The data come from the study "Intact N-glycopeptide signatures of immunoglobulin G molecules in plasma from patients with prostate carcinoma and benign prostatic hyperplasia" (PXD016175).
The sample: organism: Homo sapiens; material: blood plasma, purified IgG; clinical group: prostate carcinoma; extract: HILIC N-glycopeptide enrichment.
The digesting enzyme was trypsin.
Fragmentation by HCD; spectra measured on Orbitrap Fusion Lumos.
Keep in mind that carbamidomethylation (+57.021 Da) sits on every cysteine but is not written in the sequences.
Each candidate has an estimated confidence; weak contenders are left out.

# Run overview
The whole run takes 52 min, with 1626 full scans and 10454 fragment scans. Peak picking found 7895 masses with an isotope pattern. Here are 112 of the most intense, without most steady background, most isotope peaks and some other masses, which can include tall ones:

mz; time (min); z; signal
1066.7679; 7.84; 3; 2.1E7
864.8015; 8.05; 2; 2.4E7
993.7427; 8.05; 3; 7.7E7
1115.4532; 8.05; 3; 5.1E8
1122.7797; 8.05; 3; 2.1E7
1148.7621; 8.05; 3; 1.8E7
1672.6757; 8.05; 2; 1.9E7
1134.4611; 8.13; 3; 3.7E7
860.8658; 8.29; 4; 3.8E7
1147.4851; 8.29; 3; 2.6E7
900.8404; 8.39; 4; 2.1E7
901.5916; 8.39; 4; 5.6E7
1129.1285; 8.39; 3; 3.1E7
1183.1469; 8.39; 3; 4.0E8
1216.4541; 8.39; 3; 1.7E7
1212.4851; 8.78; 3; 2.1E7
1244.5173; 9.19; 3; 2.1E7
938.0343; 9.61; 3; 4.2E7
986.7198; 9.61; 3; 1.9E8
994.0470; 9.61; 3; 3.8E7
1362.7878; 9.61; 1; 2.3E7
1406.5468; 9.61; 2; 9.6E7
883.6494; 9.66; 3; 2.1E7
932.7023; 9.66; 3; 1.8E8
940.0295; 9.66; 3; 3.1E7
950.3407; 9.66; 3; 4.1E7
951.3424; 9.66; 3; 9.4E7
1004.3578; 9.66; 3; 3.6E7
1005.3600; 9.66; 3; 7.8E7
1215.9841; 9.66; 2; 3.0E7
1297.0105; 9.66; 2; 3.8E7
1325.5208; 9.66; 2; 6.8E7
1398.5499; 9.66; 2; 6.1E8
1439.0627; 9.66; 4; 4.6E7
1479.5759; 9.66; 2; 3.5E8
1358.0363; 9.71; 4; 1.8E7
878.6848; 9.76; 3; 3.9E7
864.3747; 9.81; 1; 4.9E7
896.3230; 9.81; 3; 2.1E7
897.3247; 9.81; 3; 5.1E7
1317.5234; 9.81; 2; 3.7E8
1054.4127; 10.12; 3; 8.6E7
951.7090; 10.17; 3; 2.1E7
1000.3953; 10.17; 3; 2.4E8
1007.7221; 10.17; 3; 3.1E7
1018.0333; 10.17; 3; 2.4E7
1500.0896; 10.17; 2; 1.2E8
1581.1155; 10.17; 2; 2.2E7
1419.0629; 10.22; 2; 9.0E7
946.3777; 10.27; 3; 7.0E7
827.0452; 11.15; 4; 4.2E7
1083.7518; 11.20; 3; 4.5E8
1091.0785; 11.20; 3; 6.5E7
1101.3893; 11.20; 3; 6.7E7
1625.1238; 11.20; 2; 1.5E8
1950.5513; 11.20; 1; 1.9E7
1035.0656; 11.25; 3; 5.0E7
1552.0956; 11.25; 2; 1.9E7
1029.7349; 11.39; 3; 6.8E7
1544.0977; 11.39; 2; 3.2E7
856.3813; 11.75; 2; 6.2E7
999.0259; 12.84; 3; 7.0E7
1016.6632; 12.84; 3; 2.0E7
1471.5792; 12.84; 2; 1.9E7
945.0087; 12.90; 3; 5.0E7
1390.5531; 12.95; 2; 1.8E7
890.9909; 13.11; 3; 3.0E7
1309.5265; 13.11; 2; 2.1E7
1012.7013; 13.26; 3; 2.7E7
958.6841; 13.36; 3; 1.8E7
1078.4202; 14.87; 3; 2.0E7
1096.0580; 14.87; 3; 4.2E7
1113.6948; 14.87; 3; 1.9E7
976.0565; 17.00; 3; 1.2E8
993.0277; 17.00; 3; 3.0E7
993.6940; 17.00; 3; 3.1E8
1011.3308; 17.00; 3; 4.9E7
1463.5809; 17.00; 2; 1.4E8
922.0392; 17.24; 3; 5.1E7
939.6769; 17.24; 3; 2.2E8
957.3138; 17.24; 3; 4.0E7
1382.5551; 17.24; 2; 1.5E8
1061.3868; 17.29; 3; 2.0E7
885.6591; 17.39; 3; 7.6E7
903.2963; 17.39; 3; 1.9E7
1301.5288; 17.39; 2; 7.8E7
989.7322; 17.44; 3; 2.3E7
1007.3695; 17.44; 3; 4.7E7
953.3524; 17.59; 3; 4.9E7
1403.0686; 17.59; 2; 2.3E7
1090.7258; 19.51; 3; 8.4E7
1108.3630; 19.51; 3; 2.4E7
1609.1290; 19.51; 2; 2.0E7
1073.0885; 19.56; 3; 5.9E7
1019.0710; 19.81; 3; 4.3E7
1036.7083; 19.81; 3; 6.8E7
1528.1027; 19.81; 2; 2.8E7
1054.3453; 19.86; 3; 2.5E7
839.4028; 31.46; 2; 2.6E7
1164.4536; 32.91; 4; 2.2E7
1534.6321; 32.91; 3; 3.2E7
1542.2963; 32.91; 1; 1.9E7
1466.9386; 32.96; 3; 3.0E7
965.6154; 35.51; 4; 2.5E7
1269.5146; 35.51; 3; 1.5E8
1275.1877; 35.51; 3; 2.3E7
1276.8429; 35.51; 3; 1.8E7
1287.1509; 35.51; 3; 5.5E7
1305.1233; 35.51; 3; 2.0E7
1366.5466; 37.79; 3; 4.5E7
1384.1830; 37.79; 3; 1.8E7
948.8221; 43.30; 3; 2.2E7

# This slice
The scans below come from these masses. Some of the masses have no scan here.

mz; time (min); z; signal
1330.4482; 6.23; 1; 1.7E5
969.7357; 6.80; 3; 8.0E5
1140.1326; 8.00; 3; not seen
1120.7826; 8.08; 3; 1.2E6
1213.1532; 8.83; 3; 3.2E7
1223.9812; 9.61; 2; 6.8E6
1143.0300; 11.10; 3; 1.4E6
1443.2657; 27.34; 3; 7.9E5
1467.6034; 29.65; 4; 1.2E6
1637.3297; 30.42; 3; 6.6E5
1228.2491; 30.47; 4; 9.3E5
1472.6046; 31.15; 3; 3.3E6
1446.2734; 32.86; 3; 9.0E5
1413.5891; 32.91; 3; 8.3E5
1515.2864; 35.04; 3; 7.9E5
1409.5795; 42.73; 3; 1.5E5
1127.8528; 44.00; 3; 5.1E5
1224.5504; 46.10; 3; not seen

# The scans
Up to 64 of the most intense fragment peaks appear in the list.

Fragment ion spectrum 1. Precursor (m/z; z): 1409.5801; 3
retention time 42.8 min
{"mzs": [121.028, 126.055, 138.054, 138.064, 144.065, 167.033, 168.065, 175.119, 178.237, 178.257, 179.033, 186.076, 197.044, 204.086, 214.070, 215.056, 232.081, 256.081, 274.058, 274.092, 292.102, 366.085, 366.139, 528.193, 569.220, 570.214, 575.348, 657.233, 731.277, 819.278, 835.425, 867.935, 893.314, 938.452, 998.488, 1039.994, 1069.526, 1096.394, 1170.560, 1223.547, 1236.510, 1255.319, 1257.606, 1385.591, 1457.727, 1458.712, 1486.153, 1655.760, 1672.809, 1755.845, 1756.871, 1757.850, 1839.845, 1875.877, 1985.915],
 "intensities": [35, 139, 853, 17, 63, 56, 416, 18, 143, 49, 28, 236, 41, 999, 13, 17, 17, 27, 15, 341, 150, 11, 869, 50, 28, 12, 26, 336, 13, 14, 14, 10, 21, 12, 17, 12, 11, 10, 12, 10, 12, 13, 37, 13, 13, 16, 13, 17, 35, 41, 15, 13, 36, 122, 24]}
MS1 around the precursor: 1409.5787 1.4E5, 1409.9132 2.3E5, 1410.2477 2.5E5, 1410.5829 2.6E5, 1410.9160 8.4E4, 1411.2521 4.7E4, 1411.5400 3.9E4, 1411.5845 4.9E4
Ranked matches: {"NTSISTAYMELSSLR, glycosylated (about 2554 Da of glycan, composition uncertain)": "90%"}
Identified fragments: 138.054 is oxonium HexNAc fragment | 144.065 is oxonium HexNAc fragment | 168.065 is oxonium HexNAc-2H2O | 175.119 is y1 | 186.076 is oxonium HexNAc-H2O | 204.086 is oxonium HexNAc | 274.092 is oxonium NeuAc-H2O | 292.102 is oxonium NeuAc | 366.139 is oxonium HexHexNAc | 528.193 is oxonium Hex2HexNAc | 575.348 is y5 | 657.233 is oxonium HexHexNAcNeuAc | 835.425 is y7 | 938.452 is Y1^2 | 998.488 is y8 | 1039.994 is Y2^2 | 1069.526 is y9 | 1170.560 is y10 | 1257.606 is y11 | 1457.727 is y13 | 1672.809 is Y0 | 1875.877 is Y1

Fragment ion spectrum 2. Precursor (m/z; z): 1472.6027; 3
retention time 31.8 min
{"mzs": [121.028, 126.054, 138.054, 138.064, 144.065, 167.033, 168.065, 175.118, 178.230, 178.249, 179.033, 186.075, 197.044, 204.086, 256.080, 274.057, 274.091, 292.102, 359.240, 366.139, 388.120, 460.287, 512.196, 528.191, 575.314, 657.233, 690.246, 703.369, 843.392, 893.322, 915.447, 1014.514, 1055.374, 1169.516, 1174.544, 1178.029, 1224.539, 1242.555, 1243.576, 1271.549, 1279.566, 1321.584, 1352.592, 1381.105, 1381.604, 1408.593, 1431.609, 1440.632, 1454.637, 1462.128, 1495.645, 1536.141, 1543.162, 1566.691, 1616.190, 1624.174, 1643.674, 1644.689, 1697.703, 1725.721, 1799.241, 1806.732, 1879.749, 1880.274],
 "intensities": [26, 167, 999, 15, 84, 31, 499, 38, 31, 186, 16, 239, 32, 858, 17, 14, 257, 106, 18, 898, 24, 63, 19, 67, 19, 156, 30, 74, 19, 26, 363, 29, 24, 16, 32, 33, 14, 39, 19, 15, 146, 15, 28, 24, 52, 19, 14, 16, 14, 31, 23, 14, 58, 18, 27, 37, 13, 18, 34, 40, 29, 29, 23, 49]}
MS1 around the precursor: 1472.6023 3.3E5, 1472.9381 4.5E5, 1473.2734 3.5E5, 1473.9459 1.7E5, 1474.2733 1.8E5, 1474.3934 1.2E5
Ranked matches: {"GLTFQQN[+2059.7349]ASSM[+15.9949]CVPDQDTAIR isolated at M+1": "90%"}
Identified fragments: 138.054 is oxonium HexNAc fragment | 144.065 is oxonium HexNAc fragment | 168.065 is oxonium HexNAc-2H2O | 175.118 is y1 | 186.075 is oxonium HexNAc-H2O | 204.086 is oxonium HexNAc | 274.091 is oxonium NeuAc-H2O | 292.102 is oxonium NeuAc | 359.240 is y3 | 366.139 is oxonium HexHexNAc | 460.287 is y4 | 512.196 is oxonium HexHexNAcFuc | 528.191 is oxonium Hex2HexNAc | 575.314 is y5 | 657.233 is oxonium HexHexNAcNeuAc | 703.369 is y6 | 843.392 is b8-NH3 | 915.447 is y8 | 1014.514 is y9 | 1174.544 is y10 | 1178.029 is Y0^2 | 1279.566 is Y1^2 | 1321.584 is y11 | 1352.592 is Y1+Fuc^2 | 1381.105 is Y2^2 | 1381.604 is Y2^2 13C | 1408.593 is y12 | 1440.632 is b13 | 1462.128 is Y3^2 | 1495.645 is y13 | 1543.162 is Y4^2 | 1566.691 is y14 | 1624.174 is Y5^2

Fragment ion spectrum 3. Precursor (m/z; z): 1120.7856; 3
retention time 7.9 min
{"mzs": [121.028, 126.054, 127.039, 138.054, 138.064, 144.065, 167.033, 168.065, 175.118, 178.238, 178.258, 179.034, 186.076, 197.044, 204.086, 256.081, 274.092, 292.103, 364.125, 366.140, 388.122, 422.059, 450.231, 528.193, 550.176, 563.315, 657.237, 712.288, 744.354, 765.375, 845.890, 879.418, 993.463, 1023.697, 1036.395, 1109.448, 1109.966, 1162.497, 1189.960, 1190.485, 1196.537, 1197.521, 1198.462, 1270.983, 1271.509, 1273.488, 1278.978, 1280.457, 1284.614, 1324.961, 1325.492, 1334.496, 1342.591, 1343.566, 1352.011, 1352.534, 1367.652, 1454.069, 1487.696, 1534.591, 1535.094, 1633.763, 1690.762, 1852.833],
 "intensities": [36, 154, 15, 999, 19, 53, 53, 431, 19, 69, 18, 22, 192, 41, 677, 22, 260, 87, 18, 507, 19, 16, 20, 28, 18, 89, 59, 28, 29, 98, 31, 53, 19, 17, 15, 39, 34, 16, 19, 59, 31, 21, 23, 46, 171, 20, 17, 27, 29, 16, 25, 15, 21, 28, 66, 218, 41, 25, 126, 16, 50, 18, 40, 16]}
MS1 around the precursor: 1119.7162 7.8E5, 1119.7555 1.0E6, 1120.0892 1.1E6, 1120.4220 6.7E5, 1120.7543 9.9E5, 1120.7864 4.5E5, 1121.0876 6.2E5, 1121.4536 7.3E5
Ranked matches: {"YKNNSDISSTR carrying about 2076 Da of N-glycan of unsettled composition": "90%"}
Identified fragments: 138.054 is oxonium HexNAc fragment | 144.065 is oxonium HexNAc fragment | 168.065 is oxonium HexNAc-2H2O | 175.118 is y1 | 186.076 is oxonium HexNAc-H2O | 204.086 is oxonium HexNAc | 274.092 is oxonium NeuAc-H2O | 292.103 is oxonium NeuAc | 366.140 is oxonium HexHexNAc | 450.231 is y4 | 528.193 is oxonium Hex2HexNAc | 563.315 is y5 | 657.237 is oxonium HexHexNAcNeuAc | 744.354 is Y1^2 | 765.375 is y7 | 845.890 is Y2^2 | 879.418 is y8 | 993.463 is y9 | 1284.614 is Y0 | 1487.696 is Y1 | 1852.833 is Y3

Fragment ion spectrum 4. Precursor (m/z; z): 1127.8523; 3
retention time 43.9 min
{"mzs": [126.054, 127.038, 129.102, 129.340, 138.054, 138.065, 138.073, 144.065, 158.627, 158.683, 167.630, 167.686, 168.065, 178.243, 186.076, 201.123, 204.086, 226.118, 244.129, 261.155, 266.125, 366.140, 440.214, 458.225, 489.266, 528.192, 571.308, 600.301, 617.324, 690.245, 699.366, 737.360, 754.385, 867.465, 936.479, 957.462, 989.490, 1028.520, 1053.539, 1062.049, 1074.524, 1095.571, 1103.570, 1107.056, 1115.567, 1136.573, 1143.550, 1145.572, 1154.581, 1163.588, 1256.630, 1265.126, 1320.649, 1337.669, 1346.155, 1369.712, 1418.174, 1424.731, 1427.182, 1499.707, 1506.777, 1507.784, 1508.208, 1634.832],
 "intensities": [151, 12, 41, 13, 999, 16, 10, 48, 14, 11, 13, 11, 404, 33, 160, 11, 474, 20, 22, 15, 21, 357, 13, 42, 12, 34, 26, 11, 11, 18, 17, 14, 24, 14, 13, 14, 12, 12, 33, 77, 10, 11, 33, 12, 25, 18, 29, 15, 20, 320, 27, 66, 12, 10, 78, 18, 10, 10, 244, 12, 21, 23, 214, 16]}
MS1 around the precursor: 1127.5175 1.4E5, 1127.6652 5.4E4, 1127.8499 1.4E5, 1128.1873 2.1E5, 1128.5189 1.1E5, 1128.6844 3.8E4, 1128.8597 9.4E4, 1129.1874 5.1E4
Ranked matches: {"VDKDLQSLEDILHQVEN[+1257.4494]K isolated at M+1": "90%"}
Identified fragments: 129.102 is y1-H2O | 138.054 is oxonium HexNAc fragment | 144.065 is oxonium HexNAc fragment | 168.065 is oxonium HexNAc-2H2O | 186.076 is oxonium HexNAc-H2O | 201.123 is int(SL) | 204.086 is oxonium HexNAc | 244.129 is y2-NH3 | 261.155 is y2 | 266.125 is int(HQ) | 366.140 is oxonium HexHexNAc | 440.214 is b4-H2O | 458.225 is b4 | 489.266 is y4 | 528.192 is oxonium Hex2HexNAc | 571.308 is b5 | 600.301 is y5-NH3 | 617.324 is y5 | 699.366 is b6 | 737.360 is y6-NH3 | 754.385 is y6 | 867.465 is y7 | 1028.520 is b9 | 1062.049 is Y0^2 | 1095.571 is y9 | 1143.550 is b10 | 1163.588 is Y1^2 | 1256.630 is b11 | 1265.126 is Y2^2 | 1346.155 is Y3^2 | 1369.712 is b12 | 1424.731 is y12 | 1427.182 is Y4^2 | 1506.777 is b13 | 1507.784 is b13 13C | 1508.208 is Y5^2 | 1634.832 is b14

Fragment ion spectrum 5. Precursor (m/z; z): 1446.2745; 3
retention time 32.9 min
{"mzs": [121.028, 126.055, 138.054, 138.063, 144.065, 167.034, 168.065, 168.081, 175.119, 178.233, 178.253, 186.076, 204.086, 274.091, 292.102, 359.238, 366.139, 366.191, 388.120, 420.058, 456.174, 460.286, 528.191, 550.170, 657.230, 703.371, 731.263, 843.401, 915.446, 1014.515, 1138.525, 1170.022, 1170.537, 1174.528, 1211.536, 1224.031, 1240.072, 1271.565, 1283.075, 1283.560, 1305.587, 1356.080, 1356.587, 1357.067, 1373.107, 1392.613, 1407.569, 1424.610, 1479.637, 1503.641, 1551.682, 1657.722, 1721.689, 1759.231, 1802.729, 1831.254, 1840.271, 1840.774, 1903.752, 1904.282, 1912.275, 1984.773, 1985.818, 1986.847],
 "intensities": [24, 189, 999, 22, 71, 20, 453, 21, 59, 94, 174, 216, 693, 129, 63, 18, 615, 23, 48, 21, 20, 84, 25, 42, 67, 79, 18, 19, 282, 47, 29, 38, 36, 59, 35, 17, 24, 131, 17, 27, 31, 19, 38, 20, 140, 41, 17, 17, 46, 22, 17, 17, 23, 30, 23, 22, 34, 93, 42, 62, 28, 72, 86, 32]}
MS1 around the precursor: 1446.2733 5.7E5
Ranked matches: {"GLTFQQNASSMCVPDQDTAIR carrying about 1997 Da of N-glycan of unsettled composition, taking the precursor as the M+1 isotope peak": "90%"}
Identified fragments: 138.054 is oxonium HexNAc fragment | 144.065 is oxonium HexNAc fragment | 168.065 is oxonium HexNAc-2H2O | 175.119 is y1 | 186.076 is oxonium HexNAc-H2O | 204.086 is oxonium HexNAc | 359.238 is y3 | 366.139 is oxonium HexHexNAc | 460.286 is y4 | 528.191 is oxonium Hex2HexNAc | 703.371 is y6 | 843.401 is b8-NH3 | 915.446 is y8 | 1014.515 is y9 | 1170.022 is Y0^2 | 1271.565 is Y1^2 | 1305.587 is y11 | 1373.107 is Y2^2 | 1392.613 is y12 | 1424.610 is b13 | 1479.637 is y13

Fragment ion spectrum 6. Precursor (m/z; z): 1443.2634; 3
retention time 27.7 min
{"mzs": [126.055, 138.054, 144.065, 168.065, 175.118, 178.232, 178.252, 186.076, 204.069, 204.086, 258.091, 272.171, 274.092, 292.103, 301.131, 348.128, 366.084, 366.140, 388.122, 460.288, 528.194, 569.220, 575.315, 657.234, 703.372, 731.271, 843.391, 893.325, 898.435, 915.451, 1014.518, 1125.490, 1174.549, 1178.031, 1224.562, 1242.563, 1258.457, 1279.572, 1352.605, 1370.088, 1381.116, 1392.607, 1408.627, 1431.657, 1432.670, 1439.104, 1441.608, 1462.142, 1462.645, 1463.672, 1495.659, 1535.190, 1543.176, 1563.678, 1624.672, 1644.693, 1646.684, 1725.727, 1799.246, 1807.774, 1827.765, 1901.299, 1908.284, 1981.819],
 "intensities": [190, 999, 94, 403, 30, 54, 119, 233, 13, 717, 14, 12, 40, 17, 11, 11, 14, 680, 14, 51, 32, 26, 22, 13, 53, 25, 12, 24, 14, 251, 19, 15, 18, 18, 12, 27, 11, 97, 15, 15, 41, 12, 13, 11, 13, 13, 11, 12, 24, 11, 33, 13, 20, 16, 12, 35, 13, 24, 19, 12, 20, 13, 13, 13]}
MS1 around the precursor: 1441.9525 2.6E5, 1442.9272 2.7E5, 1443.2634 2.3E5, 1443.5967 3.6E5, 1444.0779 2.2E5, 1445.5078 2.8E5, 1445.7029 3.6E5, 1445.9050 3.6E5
Ranked matches: {"GLTFQQNASSM[+15.9949]CVPDQDTAIR with an N-glycan of about 1972 Da, composition not settled, taking the precursor as the M+1 isotope peak": "90%"}
Identified fragments: 138.054 is oxonium HexNAc fragment | 144.065 is oxonium HexNAc fragment | 168.065 is oxonium HexNAc-2H2O | 175.118 is y1 | 186.076 is oxonium HexNAc-H2O | 204.086 is oxonium HexNAc | 366.140 is oxonium HexHexNAc | 460.288 is y4 | 528.194 is oxonium Hex2HexNAc | 575.315 is y5 | 703.372 is y6 | 843.391 is b8-NH3 | 915.451 is y8 | 1014.518 is y9 | 1174.549 is y10 | 1178.031 is Y0^2 | 1279.572 is Y1^2 | 1352.605 is Y1+Fuc^2 | 1381.116 is Y2^2 | 1408.627 is y12 | 1431.657 is y13-CH4SO | 1432.670 is y13-CH4SO 13C | 1462.142 is Y3^2 | 1462.645 is Y3^2 13C | 1495.659 is y13 | 1543.176 is Y4^2

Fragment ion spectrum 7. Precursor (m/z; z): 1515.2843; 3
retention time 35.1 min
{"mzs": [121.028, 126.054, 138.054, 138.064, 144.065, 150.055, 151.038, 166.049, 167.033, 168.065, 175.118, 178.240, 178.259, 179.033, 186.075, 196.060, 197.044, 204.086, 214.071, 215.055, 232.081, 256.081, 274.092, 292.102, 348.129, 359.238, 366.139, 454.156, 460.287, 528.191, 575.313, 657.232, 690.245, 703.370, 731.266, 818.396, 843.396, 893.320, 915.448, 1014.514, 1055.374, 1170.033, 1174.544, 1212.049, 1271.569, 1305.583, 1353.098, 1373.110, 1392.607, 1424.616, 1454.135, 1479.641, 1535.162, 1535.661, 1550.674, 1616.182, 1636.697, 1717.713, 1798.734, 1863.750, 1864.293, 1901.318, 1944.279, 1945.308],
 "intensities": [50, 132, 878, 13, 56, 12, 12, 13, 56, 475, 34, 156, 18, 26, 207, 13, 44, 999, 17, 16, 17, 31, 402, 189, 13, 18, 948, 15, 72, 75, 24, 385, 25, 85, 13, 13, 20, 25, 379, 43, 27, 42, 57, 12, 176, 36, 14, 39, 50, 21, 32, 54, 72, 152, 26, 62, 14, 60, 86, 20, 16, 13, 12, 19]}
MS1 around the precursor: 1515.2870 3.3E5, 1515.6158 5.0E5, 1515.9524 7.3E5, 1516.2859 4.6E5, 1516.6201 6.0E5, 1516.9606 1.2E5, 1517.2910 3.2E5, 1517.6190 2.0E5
Ranked matches: {"GLTFQQN[+2204.7724]ASSMCVPDQDTAIR": "90%"}
Identified fragments: 138.054 is oxonium HexNAc fragment | 144.065 is oxonium HexNAc fragment | 168.065 is oxonium HexNAc-2H2O | 175.118 is y1 | 186.075 is oxonium HexNAc-H2O | 204.086 is oxonium HexNAc | 274.092 is oxonium NeuAc-H2O | 292.102 is oxonium NeuAc | 359.238 is y3 | 366.139 is oxonium HexHexNAc | 460.287 is y4 | 528.191 is oxonium Hex2HexNAc | 575.313 is y5 | 657.232 is oxonium HexHexNAcNeuAc | 703.370 is y6 | 818.396 is y7 | 843.396 is b8-NH3 | 915.448 is y8 | 1014.514 is y9 | 1170.033 is Y0^2 | 1174.544 is y10 | 1271.569 is Y1^2 | 1305.583 is y11 | 1373.110 is Y2^2 | 1392.607 is y12 | 1424.616 is b13 | 1454.135 is Y3^2 | 1479.641 is y13 | 1535.162 is Y4^2 | 1535.661 is Y4^2 13C | 1550.674 is y14 | 1616.182 is Y5^2 | 1636.697 is b15

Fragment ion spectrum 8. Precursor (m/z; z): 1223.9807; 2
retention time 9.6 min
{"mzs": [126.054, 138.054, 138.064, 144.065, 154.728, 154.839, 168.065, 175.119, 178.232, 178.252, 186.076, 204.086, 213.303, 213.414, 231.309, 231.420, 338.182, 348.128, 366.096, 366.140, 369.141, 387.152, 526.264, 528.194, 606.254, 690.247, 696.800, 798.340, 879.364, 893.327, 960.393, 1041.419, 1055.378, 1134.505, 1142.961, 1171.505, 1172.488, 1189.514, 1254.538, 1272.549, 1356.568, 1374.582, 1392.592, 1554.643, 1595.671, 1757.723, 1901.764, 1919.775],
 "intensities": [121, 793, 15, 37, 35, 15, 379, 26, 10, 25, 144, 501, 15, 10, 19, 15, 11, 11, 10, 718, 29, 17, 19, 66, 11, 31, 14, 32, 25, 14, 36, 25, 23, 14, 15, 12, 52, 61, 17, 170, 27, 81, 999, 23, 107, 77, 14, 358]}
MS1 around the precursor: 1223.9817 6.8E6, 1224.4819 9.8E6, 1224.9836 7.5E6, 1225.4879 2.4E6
Ranked matches: {"EEQYN[+1257.4494]STYR": "90%"}
Identified fragments: 138.054 is oxonium HexNAc fragment | 144.065 is oxonium HexNAc fragment | 168.065 is oxonium HexNAc-2H2O | 175.119 is y1 | 186.076 is oxonium HexNAc-H2O | 204.086 is oxonium HexNAc | 338.182 is y2 | 366.140 is oxonium HexHexNAc | 369.141 is b3-H2O | 387.152 is b3 | 526.264 is y4 | 528.194 is oxonium Hex2HexNAc | 696.800 is Y1^2 | 798.340 is Y2^2 | 879.364 is Y3^2 | 960.393 is Y4^2 | 1041.419 is Y5^2 | 1189.514 is Y0 | 1392.592 is Y1 | 1595.671 is Y2 | 1757.723 is Y3 | 1919.775 is Y4

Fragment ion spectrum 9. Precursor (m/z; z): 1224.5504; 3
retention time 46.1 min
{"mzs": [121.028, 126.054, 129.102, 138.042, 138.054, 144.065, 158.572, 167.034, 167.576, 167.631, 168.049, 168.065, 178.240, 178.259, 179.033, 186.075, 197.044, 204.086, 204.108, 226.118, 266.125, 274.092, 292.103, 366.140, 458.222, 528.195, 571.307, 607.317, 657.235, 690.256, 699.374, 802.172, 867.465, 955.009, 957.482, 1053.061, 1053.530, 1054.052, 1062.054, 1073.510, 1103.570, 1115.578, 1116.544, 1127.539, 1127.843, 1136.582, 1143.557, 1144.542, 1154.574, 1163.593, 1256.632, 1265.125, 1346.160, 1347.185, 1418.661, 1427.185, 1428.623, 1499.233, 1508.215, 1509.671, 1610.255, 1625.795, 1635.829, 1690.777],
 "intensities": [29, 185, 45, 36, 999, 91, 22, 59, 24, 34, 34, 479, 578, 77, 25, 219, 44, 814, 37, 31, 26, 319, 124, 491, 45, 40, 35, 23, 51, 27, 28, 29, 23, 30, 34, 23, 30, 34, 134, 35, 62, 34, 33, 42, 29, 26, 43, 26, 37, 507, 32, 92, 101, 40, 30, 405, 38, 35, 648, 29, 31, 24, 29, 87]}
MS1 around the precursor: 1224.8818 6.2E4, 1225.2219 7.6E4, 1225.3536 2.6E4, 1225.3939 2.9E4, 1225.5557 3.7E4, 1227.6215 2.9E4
Ranked matches: {"VDKDLQSLEDILHQVEN[+1548.5448]K": "90%"}
Identified fragments: 129.102 is y1-H2O | 138.054 is oxonium HexNAc fragment | 144.065 is oxonium HexNAc fragment | 168.065 is oxonium HexNAc-2H2O | 186.075 is oxonium HexNAc-H2O | 204.086 is oxonium HexNAc | 266.125 is int(HQ) | 274.092 is oxonium NeuAc-H2O | 292.103 is oxonium NeuAc | 366.140 is oxonium HexHexNAc | 458.222 is b4 | 528.195 is oxonium Hex2HexNAc | 571.307 is b5 | 657.235 is oxonium HexHexNAcNeuAc | 699.374 is b6 | 867.465 is y7 | 955.009 is y16^2 | 1062.054 is Y0^2 | 1143.557 is b10 | 1163.593 is Y1^2 | 1256.632 is b11 | 1265.125 is Y2^2 | 1346.160 is Y3^2 | 1427.185 is Y4^2 | 1508.215 is Y5^2

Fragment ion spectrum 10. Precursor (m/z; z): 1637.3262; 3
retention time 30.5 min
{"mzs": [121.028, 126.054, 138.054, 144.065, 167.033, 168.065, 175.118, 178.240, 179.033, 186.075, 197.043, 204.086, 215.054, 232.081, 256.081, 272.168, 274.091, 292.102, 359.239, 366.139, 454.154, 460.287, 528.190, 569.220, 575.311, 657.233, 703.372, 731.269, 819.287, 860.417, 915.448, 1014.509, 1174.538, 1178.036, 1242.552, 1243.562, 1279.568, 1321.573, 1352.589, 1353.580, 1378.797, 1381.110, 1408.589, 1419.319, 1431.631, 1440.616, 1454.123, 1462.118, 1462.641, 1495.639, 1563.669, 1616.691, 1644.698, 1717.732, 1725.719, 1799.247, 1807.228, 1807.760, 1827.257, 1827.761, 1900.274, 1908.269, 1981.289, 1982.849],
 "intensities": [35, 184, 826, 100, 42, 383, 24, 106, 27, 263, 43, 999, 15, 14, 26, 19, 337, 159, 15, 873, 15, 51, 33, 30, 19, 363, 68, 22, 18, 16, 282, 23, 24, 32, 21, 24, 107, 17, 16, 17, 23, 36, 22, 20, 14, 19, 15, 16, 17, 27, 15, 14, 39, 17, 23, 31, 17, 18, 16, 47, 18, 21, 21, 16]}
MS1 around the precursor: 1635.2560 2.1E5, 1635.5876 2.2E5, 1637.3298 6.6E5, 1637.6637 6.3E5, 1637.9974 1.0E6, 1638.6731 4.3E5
Ranked matches: {"GLTFQQN[+2553.9097]ASSM[+15.9949]CVPDQDTAIR isolated at M+1": "90%"}
Identified fragments: 138.054 is oxonium HexNAc fragment | 144.065 is oxonium HexNAc fragment | 168.065 is oxonium HexNAc-2H2O | 175.118 is y1 | 186.075 is oxonium HexNAc-H2O | 204.086 is oxonium HexNAc | 274.091 is oxonium NeuAc-H2O | 292.102 is oxonium NeuAc | 359.239 is y3 | 366.139 is oxonium HexHexNAc | 460.287 is y4 | 528.190 is oxonium Hex2HexNAc | 575.311 is y5 | 657.233 is oxonium HexHexNAcNeuAc | 703.372 is y6 | 860.417 is b8 | 915.448 is y8 | 1014.509 is y9 | 1174.538 is y10 | 1178.036 is Y0^2 | 1279.568 is Y1^2 | 1321.573 is y11 | 1352.589 is Y1+Fuc^2 | 1381.110 is Y2^2 | 1440.616 is b13 | 1454.123 is Y2+Fuc^2 | 1462.118 is Y3^2 | 1495.639 is y13

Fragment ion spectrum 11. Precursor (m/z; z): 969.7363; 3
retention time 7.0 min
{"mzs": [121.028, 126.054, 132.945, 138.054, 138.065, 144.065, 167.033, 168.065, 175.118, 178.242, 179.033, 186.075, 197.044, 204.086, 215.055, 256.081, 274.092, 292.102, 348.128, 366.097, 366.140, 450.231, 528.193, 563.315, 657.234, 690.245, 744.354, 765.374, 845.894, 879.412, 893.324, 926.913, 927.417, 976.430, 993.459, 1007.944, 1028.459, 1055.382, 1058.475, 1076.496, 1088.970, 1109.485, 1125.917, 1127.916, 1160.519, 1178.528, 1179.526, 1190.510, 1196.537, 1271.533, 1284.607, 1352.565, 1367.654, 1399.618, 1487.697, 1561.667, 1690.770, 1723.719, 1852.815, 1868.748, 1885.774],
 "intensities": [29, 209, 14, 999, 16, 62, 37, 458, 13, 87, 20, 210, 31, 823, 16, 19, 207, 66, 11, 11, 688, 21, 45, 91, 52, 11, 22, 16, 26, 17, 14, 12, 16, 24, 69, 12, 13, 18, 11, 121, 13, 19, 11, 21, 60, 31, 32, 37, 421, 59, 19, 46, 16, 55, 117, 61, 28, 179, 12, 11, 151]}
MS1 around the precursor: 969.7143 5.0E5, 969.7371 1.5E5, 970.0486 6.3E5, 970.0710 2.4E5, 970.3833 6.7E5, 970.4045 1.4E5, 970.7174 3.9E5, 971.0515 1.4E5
Ranked matches: {"YKNNSDISSTR with an N-glycan of about 1623 Da, composition not settled": "90%"}
Identified fragments: 138.054 is oxonium HexNAc fragment | 144.065 is oxonium HexNAc fragment | 168.065 is oxonium HexNAc-2H2O | 175.118 is y1 | 186.075 is oxonium HexNAc-H2O | 204.086 is oxonium HexNAc | 366.140 is oxonium HexHexNAc | 450.231 is y4 | 528.193 is oxonium Hex2HexNAc | 563.315 is y5 | 744.354 is Y1^2 | 765.374 is y7 | 845.894 is Y2^2 | 879.412 is y8 | 926.913 is Y3^2 | 927.417 is Y3^2 13C | 976.430 is y9-NH3 | 993.459 is y9 | 1007.944 is Y4^2 | 1088.970 is Y5^2 | 1284.607 is Y0 | 1487.697 is Y1 | 1690.770 is Y2 | 1852.815 is Y3

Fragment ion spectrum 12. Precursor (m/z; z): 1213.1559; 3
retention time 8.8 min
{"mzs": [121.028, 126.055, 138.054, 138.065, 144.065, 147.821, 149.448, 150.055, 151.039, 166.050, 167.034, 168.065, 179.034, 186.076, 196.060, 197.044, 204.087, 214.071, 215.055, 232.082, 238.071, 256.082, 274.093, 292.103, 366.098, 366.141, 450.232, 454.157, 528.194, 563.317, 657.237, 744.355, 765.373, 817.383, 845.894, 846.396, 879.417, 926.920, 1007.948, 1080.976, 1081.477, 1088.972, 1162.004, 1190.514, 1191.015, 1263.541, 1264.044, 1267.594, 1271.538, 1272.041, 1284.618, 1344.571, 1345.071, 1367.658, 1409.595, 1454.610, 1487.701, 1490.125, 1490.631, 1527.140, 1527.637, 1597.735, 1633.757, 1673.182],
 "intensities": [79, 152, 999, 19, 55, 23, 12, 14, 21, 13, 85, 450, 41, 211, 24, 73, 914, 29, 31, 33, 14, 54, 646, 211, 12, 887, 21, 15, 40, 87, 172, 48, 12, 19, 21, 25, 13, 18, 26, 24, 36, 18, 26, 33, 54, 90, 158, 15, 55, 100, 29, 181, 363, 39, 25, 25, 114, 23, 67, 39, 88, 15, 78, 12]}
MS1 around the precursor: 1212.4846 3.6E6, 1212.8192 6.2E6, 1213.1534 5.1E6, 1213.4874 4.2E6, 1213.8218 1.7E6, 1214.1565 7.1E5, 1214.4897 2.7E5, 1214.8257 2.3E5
Ranked matches: {"YKN[+2350.8304]NSDISSTR isolated at M+2": "90%"}
Identified fragments: 138.054 is oxonium HexNAc fragment | 144.065 is oxonium HexNAc fragment | 168.065 is oxonium HexNAc-2H2O | 186.076 is oxonium HexNAc-H2O | 204.087 is oxonium HexNAc | 274.093 is oxonium NeuAc-H2O | 292.103 is oxonium NeuAc | 366.141 is oxonium HexHexNAc | 450.232 is y4 | 528.194 is oxonium Hex2HexNAc | 563.317 is y5 | 657.237 is oxonium HexHexNAcNeuAc | 744.355 is Y1^2 | 765.373 is y7 | 817.383 is b7-H2O | 845.894 is Y2^2 | 846.396 is Y2^2 13C | 879.417 is y8 | 926.920 is Y3^2 | 1007.948 is Y4^2 | 1088.972 is Y5^2 | 1284.618 is Y0 | 1487.701 is Y1 | 1633.757 is Y1+Fuc

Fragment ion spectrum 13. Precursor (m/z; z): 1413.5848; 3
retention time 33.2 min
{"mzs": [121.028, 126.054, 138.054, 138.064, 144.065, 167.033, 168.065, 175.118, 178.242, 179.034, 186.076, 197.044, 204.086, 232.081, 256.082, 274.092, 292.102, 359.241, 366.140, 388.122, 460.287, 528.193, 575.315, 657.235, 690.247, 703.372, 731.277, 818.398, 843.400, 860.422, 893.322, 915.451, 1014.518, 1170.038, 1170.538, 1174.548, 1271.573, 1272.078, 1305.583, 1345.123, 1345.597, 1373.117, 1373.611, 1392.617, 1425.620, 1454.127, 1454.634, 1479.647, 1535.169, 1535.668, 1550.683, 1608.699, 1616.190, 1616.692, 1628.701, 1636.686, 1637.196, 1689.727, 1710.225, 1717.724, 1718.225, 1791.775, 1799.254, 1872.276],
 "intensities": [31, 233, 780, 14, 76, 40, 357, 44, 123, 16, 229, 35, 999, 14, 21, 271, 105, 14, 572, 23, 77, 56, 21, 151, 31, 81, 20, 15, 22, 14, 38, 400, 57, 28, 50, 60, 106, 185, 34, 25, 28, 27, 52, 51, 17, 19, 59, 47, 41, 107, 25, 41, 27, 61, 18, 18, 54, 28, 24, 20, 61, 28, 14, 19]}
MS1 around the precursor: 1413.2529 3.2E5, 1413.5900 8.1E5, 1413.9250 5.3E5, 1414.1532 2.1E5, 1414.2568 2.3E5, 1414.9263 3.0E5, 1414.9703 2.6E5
Ranked matches: {"GLTFQQN[+1897.6821]ASSMCVPDQDTAIR isolated at M+2": "90%"}
Identified fragments: 138.054 is oxonium HexNAc fragment | 144.065 is oxonium HexNAc fragment | 168.065 is oxonium HexNAc-2H2O | 175.118 is y1 | 186.076 is oxonium HexNAc-H2O | 204.086 is oxonium HexNAc | 274.092 is oxonium NeuAc-H2O | 292.102 is oxonium NeuAc | 359.241 is y3 | 366.140 is oxonium HexHexNAc | 460.287 is y4 | 528.193 is oxonium Hex2HexNAc | 575.315 is y5 | 657.235 is oxonium HexHexNAcNeuAc | 703.372 is y6 | 818.398 is y7 | 843.400 is b8-NH3 | 860.422 is b8 | 915.451 is y8 | 1014.518 is y9 | 1170.038 is Y0^2 | 1170.538 is Y0^2 13C | 1174.548 is y10 | 1271.573 is Y1^2 | 1272.078 is Y1^2 13C | 1305.583 is y11 | 1373.117 is Y2^2 | 1373.611 is Y2^2 13C | 1392.617 is y12 | 1454.127 is Y3^2 | 1454.634 is Y3^2 13C | 1479.647 is y13 | 1535.169 is Y4^2 | 1535.668 is Y4^2 13C | 1550.683 is y14 | 1608.699 is a15 | 1616.190 is Y5^2 | 1616.692 is Y5^2 13C | 1636.686 is b15

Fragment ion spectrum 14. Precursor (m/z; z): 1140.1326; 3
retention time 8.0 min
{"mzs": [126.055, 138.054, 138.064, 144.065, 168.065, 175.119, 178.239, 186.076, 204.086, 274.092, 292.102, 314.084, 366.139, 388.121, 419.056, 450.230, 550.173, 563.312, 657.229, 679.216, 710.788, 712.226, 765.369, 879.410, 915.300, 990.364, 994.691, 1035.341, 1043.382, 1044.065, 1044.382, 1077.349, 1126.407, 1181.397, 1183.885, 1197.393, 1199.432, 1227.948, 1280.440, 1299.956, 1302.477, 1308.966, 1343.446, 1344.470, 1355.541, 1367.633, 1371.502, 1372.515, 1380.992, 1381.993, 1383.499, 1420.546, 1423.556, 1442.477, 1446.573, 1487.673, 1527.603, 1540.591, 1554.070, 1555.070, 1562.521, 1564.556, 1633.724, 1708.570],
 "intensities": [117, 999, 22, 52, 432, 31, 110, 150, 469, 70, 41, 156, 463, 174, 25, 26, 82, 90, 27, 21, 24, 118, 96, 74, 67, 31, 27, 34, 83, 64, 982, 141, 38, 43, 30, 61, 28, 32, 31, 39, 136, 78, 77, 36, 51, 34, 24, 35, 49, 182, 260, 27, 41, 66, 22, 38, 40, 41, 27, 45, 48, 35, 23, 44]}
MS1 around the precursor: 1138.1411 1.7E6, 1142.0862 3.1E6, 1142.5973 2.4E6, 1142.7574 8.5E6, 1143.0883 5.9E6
Ranked matches: unassigned

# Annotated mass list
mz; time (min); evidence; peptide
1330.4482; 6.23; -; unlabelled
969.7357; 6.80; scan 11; YKNNSDISSTR, glycosylated (about 1623 Da of glycan, composition uncertain)
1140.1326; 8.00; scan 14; unlabelled
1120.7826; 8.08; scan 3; YKNNSDISSTR plus an N-glycan near 2076 Da; its composition is open
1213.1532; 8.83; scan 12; YKN[+2350.8304]NSDISSTR isolated at M+2
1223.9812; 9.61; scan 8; EEQYN[+1257.4494]STYR
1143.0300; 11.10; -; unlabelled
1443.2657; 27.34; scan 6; GLTFQQNASSM[+15.9949]CVPDQDTAIR with an N-glycan of about 1972 Da, composition not settled, taking the precursor as the M+1 isotope peak
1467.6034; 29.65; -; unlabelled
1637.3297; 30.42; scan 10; GLTFQQN[+2553.9097]ASSM[+15.9949]CVPDQDTAIR isolated at M+1
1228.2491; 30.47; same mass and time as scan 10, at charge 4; GLTFQQN[+2553.9097]ASSM[+15.9949]CVPDQDTAIR isolated at M+1
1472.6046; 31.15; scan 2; GLTFQQN[+2059.7349]ASSM[+15.9949]CVPDQDTAIR isolated at M+1
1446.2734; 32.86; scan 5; GLTFQQNASSMCVPDQDTAIR plus an N-glycan near 1997 Da; its composition is open, taking the precursor as the M+1 isotope peak
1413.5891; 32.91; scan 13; GLTFQQN[+1897.6821]ASSMCVPDQDTAIR isolated at M+2
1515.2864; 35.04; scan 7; GLTFQQN[+2204.7724]ASSMCVPDQDTAIR
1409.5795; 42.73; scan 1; NTSISTAYMELSSLR with an N-glycan of about 2554 Da, composition not settled
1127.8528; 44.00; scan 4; VDKDLQSLEDILHQVEN[+1257.4494]K isolated at M+1
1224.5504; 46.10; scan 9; VDKDLQSLEDILHQVEN[+1548.5448]K